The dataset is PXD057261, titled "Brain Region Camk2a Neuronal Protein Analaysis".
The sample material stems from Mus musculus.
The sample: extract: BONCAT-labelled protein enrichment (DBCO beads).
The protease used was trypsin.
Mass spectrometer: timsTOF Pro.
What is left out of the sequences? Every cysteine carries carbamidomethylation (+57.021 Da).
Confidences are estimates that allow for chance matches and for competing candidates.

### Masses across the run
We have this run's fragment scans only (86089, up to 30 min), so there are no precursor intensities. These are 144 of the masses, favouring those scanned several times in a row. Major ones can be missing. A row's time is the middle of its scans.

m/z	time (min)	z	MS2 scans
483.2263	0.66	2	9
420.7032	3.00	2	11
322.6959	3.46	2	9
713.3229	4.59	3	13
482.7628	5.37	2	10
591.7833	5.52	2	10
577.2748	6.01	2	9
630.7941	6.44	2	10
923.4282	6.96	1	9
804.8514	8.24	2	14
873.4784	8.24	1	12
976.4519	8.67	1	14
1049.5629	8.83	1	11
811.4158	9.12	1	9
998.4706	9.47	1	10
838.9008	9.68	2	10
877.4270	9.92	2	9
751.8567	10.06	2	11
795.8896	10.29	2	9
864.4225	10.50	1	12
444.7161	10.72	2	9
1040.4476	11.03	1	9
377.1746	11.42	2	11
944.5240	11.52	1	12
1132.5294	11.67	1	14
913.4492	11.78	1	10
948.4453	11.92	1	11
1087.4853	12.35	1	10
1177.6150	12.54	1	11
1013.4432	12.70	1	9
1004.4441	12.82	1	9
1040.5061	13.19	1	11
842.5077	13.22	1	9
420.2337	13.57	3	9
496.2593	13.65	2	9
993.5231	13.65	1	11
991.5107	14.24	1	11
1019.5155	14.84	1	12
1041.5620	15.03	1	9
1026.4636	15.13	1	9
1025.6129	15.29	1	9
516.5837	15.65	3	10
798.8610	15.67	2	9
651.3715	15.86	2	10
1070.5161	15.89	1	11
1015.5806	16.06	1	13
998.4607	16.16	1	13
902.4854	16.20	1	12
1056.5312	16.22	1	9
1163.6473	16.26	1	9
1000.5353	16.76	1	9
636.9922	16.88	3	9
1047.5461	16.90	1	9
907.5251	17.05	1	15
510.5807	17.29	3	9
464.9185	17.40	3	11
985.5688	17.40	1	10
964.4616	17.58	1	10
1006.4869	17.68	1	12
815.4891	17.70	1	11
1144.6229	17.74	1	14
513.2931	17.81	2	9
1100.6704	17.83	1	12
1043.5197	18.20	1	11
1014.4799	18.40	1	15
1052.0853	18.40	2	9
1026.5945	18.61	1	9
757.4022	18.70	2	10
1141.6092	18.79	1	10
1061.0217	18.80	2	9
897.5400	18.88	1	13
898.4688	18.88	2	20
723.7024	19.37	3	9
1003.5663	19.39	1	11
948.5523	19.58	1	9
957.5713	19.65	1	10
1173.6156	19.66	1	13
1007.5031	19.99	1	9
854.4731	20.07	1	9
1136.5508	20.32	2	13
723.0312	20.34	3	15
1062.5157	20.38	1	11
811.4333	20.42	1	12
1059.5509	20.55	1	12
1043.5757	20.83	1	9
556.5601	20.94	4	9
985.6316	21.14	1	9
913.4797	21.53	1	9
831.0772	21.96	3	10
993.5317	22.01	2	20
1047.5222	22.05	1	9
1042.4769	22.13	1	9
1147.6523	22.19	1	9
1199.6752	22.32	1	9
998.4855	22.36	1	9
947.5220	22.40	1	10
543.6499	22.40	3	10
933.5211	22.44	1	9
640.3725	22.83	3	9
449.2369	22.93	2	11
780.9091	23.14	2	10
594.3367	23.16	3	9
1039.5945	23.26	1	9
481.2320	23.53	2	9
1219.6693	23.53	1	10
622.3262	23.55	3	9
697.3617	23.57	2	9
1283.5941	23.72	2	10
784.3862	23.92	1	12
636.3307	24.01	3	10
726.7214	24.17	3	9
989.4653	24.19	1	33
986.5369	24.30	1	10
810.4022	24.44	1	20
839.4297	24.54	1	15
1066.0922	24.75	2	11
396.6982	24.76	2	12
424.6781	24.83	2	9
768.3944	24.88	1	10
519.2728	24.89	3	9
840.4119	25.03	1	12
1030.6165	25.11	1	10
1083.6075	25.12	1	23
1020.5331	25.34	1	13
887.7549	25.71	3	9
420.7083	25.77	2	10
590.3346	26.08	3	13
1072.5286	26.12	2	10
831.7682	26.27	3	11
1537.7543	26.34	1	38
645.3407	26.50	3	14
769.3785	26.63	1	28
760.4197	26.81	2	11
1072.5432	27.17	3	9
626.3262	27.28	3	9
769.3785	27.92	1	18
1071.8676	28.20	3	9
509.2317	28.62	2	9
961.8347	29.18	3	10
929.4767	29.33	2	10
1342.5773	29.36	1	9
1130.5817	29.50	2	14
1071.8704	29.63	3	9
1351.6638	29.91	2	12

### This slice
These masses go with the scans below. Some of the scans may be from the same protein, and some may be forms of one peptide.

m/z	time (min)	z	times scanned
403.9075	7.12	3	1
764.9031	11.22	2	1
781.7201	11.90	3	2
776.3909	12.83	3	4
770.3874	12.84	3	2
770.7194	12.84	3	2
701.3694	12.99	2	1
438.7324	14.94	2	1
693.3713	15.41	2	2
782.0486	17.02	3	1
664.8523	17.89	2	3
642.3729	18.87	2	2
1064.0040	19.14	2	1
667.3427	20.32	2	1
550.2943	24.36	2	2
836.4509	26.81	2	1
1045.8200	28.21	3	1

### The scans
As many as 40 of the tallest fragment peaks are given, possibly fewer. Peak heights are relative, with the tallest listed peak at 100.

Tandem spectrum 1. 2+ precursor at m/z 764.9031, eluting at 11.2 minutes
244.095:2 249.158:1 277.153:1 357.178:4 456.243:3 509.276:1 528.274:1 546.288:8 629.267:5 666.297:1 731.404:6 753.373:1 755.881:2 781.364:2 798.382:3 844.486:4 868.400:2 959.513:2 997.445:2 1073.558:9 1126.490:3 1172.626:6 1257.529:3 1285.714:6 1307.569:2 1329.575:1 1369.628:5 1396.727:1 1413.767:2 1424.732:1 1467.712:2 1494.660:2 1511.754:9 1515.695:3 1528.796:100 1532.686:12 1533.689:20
Likeliest peptide: DQLVNDIGKPSSQK (near certain)
From: Diacylglycerol kinase eta (Dgkh, D3YXJ0)
Peak annotations: {"b2": 244.10, "b3": 357.18, "b4": 456.24, "y5-H2O": 528.27, "y5": 546.29, "y7": 731.40, "b7-NH3": 781.36, "y8": 844.49, "y9": 959.51, "y10": 1073.56, "y11": 1172.63, "y12": 1285.71, "y13-NH3": 1396.73, "y13": 1413.77, "precursor": 1528.80}

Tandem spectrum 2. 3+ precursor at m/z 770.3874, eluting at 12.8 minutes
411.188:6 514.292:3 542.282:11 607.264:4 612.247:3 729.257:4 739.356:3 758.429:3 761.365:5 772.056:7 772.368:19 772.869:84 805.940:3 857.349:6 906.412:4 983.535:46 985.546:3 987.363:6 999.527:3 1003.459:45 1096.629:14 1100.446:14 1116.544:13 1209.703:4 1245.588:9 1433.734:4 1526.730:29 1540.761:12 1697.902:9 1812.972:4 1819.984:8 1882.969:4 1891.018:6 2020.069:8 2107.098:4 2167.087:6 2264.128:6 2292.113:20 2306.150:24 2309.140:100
Likeliest peptide: NT(-h2o)NDANSCQIIIPQNQVNRK (long shot) / NTND(-h2o)ANSCQIIIPQNQVNRK (long shot)
Localization is not certain.
From: Rab GDP dissociation inhibitor beta (Gdi2, Q61598) (or a close relative), if the peptide is right
Peak annotations, assuming the first: {"b6": 612.25, "y6": 758.43, "y13++": 805.94, "y8": 983.54, "b9": 987.36, "y17++": 999.53, "y9": 1096.63, "b10": 1100.45, "y10": 1209.70, "y14": 1697.90, "y16": 1882.97, "precursor": 2309.14}

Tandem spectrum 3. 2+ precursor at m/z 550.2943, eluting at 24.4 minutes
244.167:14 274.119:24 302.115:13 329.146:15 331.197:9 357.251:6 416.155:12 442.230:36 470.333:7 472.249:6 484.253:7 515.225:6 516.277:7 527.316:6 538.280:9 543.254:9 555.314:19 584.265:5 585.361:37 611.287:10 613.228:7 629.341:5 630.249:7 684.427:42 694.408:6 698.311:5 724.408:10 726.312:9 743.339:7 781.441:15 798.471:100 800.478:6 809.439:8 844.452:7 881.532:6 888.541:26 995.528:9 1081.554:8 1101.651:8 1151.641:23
Likeliest peptide: DWNVDLIPK (near certain)
From: Rab GDP dissociation inhibitor beta (Gdi2, Q61598) (or a close relative)
Peak annotations: {"y2": 244.17, "a2": 274.12, "b2": 302.12, "NVD internal": 329.15, "y3": 357.25, "b3": 416.16, "NVDL internal": 442.23, "y4": 470.33, "b4": 515.23, "y5": 585.36, "b5-NH3": 613.23, "b5": 630.25, "y6": 684.43, "b6-NH3": 726.31, "b6": 743.34, "y7-NH3": 781.44, "y7": 798.47}

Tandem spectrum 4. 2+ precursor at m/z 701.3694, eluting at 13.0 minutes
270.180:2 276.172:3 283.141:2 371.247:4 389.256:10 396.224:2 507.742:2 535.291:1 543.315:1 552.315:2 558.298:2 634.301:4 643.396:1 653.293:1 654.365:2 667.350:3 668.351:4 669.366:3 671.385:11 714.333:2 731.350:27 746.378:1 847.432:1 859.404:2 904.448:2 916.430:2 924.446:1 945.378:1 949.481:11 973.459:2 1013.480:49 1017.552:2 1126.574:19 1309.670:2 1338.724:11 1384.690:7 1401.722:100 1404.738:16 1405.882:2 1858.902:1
Likeliest peptide: FKLPGQPPASM(ox)GR (near certain)
From: Rab GDP dissociation inhibitor beta (Gdi2, Q61598)
Peak annotations: {"b2": 276.17, "PGQ internal": 283.14, "b3-H2O": 371.25, "b3": 389.26, "LPGQ internal": 396.22, "y6": 634.30, "a6": 643.40, "b6-NH3": 654.37, "y7-CH4SO": 667.35, "precursor-CH4SO++": 669.37, "b6": 671.39, "y7-NH3": 714.33, "y7": 731.35, "y8": 859.40, "y9": 916.43, "y10-CH4SO": 949.48, "y10": 1013.48, "y11": 1126.57, "precursor": 1401.72}

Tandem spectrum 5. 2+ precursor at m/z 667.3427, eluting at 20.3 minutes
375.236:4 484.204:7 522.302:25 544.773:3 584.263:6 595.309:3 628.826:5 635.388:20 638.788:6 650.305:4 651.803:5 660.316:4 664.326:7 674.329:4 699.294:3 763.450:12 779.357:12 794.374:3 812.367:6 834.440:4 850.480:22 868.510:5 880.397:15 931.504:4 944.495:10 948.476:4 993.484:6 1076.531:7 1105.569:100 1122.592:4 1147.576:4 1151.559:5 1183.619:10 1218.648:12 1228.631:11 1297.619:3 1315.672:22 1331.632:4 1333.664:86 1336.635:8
Likeliest peptide: DLGT(-h2o)DSQIFISR (likely) / DLGTD(-h2o)SQIFISR (long shot)
Localization is not certain.
From: Rab GDP dissociation inhibitor beta (Gdi2, Q61598)
Peak annotations, assuming the first: {"y3": 375.24, "b5": 484.20, "y4": 522.30, "y10-NH3++": 544.77, "y5": 635.39, "b7": 699.29, "y6": 763.45, "b8-H2O": 794.37, "y7": 850.48, "y8-NH3": 948.48, "y10": 1105.57, "y11": 1218.65}

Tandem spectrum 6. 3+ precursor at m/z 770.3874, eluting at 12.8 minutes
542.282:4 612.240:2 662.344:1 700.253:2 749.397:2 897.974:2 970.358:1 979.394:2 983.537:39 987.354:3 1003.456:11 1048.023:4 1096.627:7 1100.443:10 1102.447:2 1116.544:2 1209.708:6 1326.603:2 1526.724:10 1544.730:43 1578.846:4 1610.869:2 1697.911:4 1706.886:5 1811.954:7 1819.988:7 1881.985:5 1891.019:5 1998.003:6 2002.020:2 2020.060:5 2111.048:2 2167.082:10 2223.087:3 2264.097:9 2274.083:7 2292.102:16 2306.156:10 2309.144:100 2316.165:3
Likeliest peptide: NT(-h2o)NDANSCQIIIPQNQVNRK (long shot) / NTND(-h2o)ANSCQIIIPQNQVNRK (long shot)
Localization is not certain.
From: Rab GDP dissociation inhibitor beta (Gdi2, Q61598) (or a close relative), if the peptide is right
Peak annotations, assuming the first: {"b6": 612.24, "y15-NH3++": 897.97, "y8": 983.54, "b9": 987.35, "y18-NH3++": 1048.02, "y9": 1096.63, "b10": 1100.44, "y10": 1209.71, "b12": 1326.60, "y13": 1610.87, "y14": 1697.91, "y15": 1811.95, "y17": 1998.00, "precursor": 2309.14}

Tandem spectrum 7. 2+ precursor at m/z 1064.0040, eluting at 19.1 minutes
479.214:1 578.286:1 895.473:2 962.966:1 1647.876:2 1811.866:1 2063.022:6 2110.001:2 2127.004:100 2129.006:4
Likeliest peptide: SDIYVCMISYAHNVAAQGK (toss-up) / SDIYVCM(ox)ISFAHNVAAQGK (long shot)
Another sequence also explains some of the peaks.
From: Rab GDP dissociation inhibitor alpha (Gdi1, P50396), if the peptide is right
Peak annotations, assuming the first: {"b4": 479.21, "b5": 578.29, "y9": 895.47, "y17++": 962.97, "y16": 1811.87, "precursor": 2127.00}

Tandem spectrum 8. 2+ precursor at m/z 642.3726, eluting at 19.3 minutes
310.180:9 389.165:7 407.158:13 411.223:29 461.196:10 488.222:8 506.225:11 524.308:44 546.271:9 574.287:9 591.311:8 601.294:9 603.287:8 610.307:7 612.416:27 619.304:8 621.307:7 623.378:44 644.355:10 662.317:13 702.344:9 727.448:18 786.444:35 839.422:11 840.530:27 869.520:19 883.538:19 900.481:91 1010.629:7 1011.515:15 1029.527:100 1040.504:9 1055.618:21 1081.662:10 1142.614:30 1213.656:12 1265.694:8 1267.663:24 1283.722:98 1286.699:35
Likeliest peptide: DSAGLLDPVLRK (very likely)
From: Large ribosomal subunit protein uL4m (Mrpl4, Q9DCU6)
Peak annotations: {"y5": 612.42, "y6": 727.45, "y7": 840.53, "y9": 1010.63, "y10": 1081.66, "precursor": 1283.72}

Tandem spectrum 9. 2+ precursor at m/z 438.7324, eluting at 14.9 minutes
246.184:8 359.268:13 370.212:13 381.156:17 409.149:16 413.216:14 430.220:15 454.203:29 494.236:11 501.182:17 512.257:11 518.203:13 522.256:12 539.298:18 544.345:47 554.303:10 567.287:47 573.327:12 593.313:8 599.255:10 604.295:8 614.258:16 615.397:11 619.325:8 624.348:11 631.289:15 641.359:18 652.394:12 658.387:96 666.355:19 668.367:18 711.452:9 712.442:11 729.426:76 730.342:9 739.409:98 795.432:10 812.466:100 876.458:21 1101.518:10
Likeliest peptide: M(ox)ANGQLVK (near certain)
From: Rab GDP dissociation inhibitor beta (Gdi2, Q61598) (or a close relative)
Peak annotations: {"y2": 246.18, "y3": 359.27, "NGQL internal": 413.22, "precursor-NH3++": 430.22, "b5-CH4SO": 454.20, "b5-NH3": 501.18, "b5": 518.20, "y5": 544.35, "b6-CH4SO": 567.29, "b6-NH3": 614.26, "b6": 631.29, "y6-NH3": 641.36, "y6": 658.39, "b7-CH4SO": 666.36, "y7": 729.43, "precursor": 876.46}

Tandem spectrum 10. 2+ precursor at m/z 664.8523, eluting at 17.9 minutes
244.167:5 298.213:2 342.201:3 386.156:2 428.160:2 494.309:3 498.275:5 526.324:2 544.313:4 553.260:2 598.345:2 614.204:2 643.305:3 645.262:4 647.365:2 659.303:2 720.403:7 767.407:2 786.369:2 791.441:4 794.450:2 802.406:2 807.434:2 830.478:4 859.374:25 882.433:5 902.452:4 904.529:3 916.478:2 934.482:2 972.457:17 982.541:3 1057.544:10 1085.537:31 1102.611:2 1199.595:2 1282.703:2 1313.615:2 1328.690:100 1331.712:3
Likeliest peptide: GRDW(ox)NVDLIPK (long shot)
From: Rab GDP dissociation inhibitor beta (Gdi2, Q61598) (or a close relative), if the peptide is right
Peak annotations: {"y2": 244.17, "DLI internal": 342.20, "b7": 859.37, "b8": 972.46, "y8-H2O": 982.54, "a9": 1057.54, "b9": 1085.54}

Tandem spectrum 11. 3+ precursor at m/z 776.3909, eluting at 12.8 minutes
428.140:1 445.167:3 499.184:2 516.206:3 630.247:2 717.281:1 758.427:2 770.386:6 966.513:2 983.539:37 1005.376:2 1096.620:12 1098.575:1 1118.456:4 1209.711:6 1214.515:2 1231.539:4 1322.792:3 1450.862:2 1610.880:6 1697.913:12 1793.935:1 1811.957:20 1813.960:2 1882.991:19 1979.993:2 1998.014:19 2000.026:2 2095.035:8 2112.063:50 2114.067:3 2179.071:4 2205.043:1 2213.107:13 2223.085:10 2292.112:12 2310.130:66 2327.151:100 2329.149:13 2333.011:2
Likeliest peptide: NTNDANSCQIIIPQNQVNRK (near certain)
From: Rab GDP dissociation inhibitor beta (Gdi2, Q61598) (or a close relative)
Peak annotations: {"b4-NH3": 428.14, "b4": 445.17, "b5-NH3": 499.18, "b5": 516.21, "b6": 630.25, "b7": 717.28, "y6": 758.43, "precursor-H2O+++": 770.39, "y8-NH3": 966.51, "y8": 983.54, "b9": 1005.38, "y9": 1096.62, "b10": 1118.46, "y10": 1209.71, "b11-NH3": 1214.52, "b11": 1231.54, "y11": 1322.79, "y12": 1450.86, "y13": 1610.88, "y14": 1697.91, "y15-H2O": 1793.94, "y15": 1811.96, "y16": 1882.99, "y17-H2O": 1979.99, "y17": 1998.01, "y18-NH3": 2095.04, "y18": 2112.06, "y19": 2213.11, "precursor": 2327.15}

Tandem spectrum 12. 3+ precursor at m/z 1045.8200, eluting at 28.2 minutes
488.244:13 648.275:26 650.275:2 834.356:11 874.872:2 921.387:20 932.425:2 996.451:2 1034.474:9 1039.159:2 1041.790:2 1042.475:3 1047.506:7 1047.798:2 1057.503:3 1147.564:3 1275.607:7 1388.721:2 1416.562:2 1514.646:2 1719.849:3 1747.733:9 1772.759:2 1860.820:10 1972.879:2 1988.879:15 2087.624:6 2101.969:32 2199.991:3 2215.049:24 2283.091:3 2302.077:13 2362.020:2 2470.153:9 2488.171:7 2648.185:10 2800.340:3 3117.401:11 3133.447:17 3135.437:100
Likeliest peptide: DDRQNTDIVDEDPYAIQIISWCPESR (very likely)
From: Syntaxin-binding protein 5 (Stxbp5, Q8K400)
Peak annotations: {"y4": 488.24, "y5": 648.28, "y6": 834.36, "y7": 921.39, "y8": 1034.47, "b18-H2O++": 1042.48, "b9": 1057.50, "y9": 1147.56, "y10": 1275.61, "y14": 1719.85, "b15": 1747.73, "b16": 1860.82, "b17": 1988.88, "b18": 2101.97, "b19": 2215.05, "b20": 2302.08, "b21-H2O": 2470.15, "b21": 2488.17, "b22": 2648.19, "precursor": 3135.44}

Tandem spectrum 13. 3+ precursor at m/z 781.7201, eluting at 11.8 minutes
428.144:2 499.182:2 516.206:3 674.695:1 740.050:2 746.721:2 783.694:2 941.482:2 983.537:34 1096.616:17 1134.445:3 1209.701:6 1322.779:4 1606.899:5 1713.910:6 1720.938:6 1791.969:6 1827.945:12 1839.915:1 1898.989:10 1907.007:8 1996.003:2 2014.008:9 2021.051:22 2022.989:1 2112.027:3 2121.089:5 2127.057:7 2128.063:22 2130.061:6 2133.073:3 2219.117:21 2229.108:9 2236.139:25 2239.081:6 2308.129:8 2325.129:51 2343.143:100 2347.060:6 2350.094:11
Likeliest peptide: no reliable match

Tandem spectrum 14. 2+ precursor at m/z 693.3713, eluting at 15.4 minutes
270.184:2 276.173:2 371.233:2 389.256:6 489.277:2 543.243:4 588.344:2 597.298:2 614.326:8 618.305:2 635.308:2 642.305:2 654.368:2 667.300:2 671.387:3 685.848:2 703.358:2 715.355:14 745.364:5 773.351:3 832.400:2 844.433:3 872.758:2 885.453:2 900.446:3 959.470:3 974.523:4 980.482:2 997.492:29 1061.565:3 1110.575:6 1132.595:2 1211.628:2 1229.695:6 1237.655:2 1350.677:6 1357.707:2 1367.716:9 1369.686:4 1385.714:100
Against scan 4, this peptide measures about 16.00 Da lighter. Shared peaks include that scan's b2, b3 and b6. Moved by the same mass: scan 4's y6 to 618.31, y7 to 715.36, y9 to 900.45, y10 to 997.49, y11 to 1110.58.
Likeliest peptide: FKLPGQPPASMGR (near certain)
From: Rab GDP dissociation inhibitor beta (Gdi2, Q61598)
Peak annotations: {"b2": 276.17, "b3": 389.26, "y6": 618.31, "b6-NH3": 654.37, "b6": 671.39, "y7": 715.36, "y9": 900.45, "y10": 997.49, "y11": 1110.58, "b12": 1211.63}

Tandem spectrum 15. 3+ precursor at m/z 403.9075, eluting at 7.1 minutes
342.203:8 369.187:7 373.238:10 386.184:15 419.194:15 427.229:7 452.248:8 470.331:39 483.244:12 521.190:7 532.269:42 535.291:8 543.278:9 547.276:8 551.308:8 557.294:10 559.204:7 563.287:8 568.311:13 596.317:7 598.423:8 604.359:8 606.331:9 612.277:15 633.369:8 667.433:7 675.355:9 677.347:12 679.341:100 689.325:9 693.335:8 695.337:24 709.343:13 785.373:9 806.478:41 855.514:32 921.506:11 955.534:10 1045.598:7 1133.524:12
Likeliest peptide: KPEPCKPILK (very likely)
From: Syntaxin-binding protein 5 (Stxbp5, Q8K400)
Peak annotations: {"b4": 452.25, "y4": 470.33, "y5": 598.42, "b5": 612.28, "y7": 855.51}

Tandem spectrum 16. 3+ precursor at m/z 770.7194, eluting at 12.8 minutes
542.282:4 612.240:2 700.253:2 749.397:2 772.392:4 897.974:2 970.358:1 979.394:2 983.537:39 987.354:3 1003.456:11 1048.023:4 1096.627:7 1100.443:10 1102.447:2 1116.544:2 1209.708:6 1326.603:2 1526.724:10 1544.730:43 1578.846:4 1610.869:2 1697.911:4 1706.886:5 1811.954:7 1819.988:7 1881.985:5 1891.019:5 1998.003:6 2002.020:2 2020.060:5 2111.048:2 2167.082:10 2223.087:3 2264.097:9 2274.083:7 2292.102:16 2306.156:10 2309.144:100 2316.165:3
Likeliest peptide: NTNDAN(-nh3)SCQIIIPQNQVNRK (long shot) / NTN(-nh3)DANSCQIIIPQNQVNRK (long shot)
Localization is not certain.
From: Rab GDP dissociation inhibitor beta (Gdi2, Q61598) (or a close relative), if the peptide is right
Peak annotations, assuming the first: {"b7": 700.25, "y15++": 897.97, "y8": 983.54, "y18++": 1048.02, "y9": 1096.63, "y10": 1209.71, "y13": 1610.87, "y14": 1697.91}

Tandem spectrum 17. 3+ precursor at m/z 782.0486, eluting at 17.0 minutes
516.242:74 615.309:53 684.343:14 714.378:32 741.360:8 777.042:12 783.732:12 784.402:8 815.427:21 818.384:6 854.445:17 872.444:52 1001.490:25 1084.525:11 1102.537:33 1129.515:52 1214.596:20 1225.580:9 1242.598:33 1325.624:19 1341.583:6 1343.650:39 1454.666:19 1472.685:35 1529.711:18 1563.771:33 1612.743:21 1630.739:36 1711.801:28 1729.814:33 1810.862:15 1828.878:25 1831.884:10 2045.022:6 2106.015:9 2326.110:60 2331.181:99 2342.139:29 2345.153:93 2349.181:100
Likeliest peptide: SRQPSGAGLCDITEGTVVPEDR (near certain)
From: Syntaxin-binding protein 5 (Stxbp5, Q8K400)
Peak annotations: {"y4": 516.24, "y5": 615.31, "b7": 684.34, "y6": 714.38, "b8": 741.36, "y7": 815.43, "b9": 854.45, "y8": 872.44, "y9": 1001.49, "y10-H2O": 1084.53, "y10": 1102.54, "b11": 1129.52, "a12": 1214.60, "b12-NH3": 1225.58, "b12": 1242.60, "b13-H2O": 1325.62, "b13": 1343.65, "b14-H2O": 1454.67, "b14": 1472.69, "b15": 1529.71, "b16-H2O": 1612.74, "b16": 1630.74, "b17-H2O": 1711.80, "b17": 1729.81, "b18-H2O": 1810.86, "b18": 1828.88}

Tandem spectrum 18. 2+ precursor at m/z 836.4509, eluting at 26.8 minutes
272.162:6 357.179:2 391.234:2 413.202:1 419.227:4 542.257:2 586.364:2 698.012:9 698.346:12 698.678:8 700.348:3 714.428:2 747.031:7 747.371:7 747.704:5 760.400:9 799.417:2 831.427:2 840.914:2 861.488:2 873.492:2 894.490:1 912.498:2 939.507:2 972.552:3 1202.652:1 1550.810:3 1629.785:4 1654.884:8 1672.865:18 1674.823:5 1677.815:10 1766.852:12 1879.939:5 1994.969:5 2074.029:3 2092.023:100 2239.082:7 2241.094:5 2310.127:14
Likeliest peptide: QEVLTEVIPM(ox)LEVR (very likely)
From: Syntaxin-binding protein 5 (Stxbp5, Q8K400)
Peak annotations: {"b3": 357.18, "b6": 700.35, "y6": 760.40, "b7": 799.42, "y7": 873.49, "b8-H2O": 894.49, "b8": 912.50, "y8": 972.55, "y10": 1202.65}
Looks chimeric with: SLAFPDLSEGSSTEDLFQSVKPR, charge 3, m/z 837.42; its peaks: b3 272.16, b4 419.23, y5 586.36, y6 714.43, b8 831.43, y7 861.49, y16 1766.85, y17 1879.94, y18 1994.97, y19 2092.02, b21 2239.08, y21 2310.13

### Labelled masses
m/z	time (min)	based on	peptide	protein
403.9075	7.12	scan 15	KPEPCKPILK	Stxbp5
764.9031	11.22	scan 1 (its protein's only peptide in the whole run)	DQLVNDIGKPSSQK	Dgkh (rests on one peptide)
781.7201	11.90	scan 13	no label	-
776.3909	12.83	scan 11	NTNDANSCQIIIPQNQVNRK	Gdi2 (or a close relative)
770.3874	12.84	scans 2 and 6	NT(-h2o)NDANSCQIIIPQNQVNRK (only a guess)	Gdi2 (or a close relative), if the peptide is right
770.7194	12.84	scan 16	NTNDAN(-nh3)SCQIIIPQNQVNRK (only a guess)	Gdi2 (or a close relative), if the peptide is right
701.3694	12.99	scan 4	FKLPGQPPASM(ox)GR	Gdi2
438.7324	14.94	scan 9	M(ox)ANGQLVK	Gdi2 (or a close relative)
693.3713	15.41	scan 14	FKLPGQPPASMGR	Gdi2
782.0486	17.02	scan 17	SRQPSGAGLCDITEGTVVPEDR	Stxbp5
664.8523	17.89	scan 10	GRDW(ox)NVDLIPK (only a guess)	Gdi2 (or a close relative), if the peptide is right
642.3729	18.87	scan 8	DSAGLLDPVLRK	Mrpl4
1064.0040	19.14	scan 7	SDIYVCMISYAHNVAAQGK (uncertain)	Gdi1, if the peptide is right
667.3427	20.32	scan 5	DLGT(-h2o)DSQIFISR (site uncertain)	Gdi2
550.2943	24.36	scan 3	DWNVDLIPK	Gdi2 (or a close relative)
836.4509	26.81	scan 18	QEVLTEVIPM(ox)LEVR	Stxbp5
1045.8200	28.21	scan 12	DDRQNTDIVDEDPYAIQIISWCPESR	Stxbp5

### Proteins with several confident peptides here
- Scans 3, 4, 5, 9, 11 and 14: 5 peptides of Rab GDP dissociation inhibitor beta (Gdi2, Q61598). These scans cover residues 56-68, 71-79, 82-89, 310-329 and 391-402 of its 445 residues. 3 of the peptides could also come from a close relative. Scans 2, 6, 10 and 16 may belong here too.
- Scans 12, 15, 17 and 18: 4 peptides of Syntaxin-binding protein 5 (Stxbp5, Q8K400). These scans cover residues 289-298, 490-515, 534-547 and 689-710 of its 1152 residues.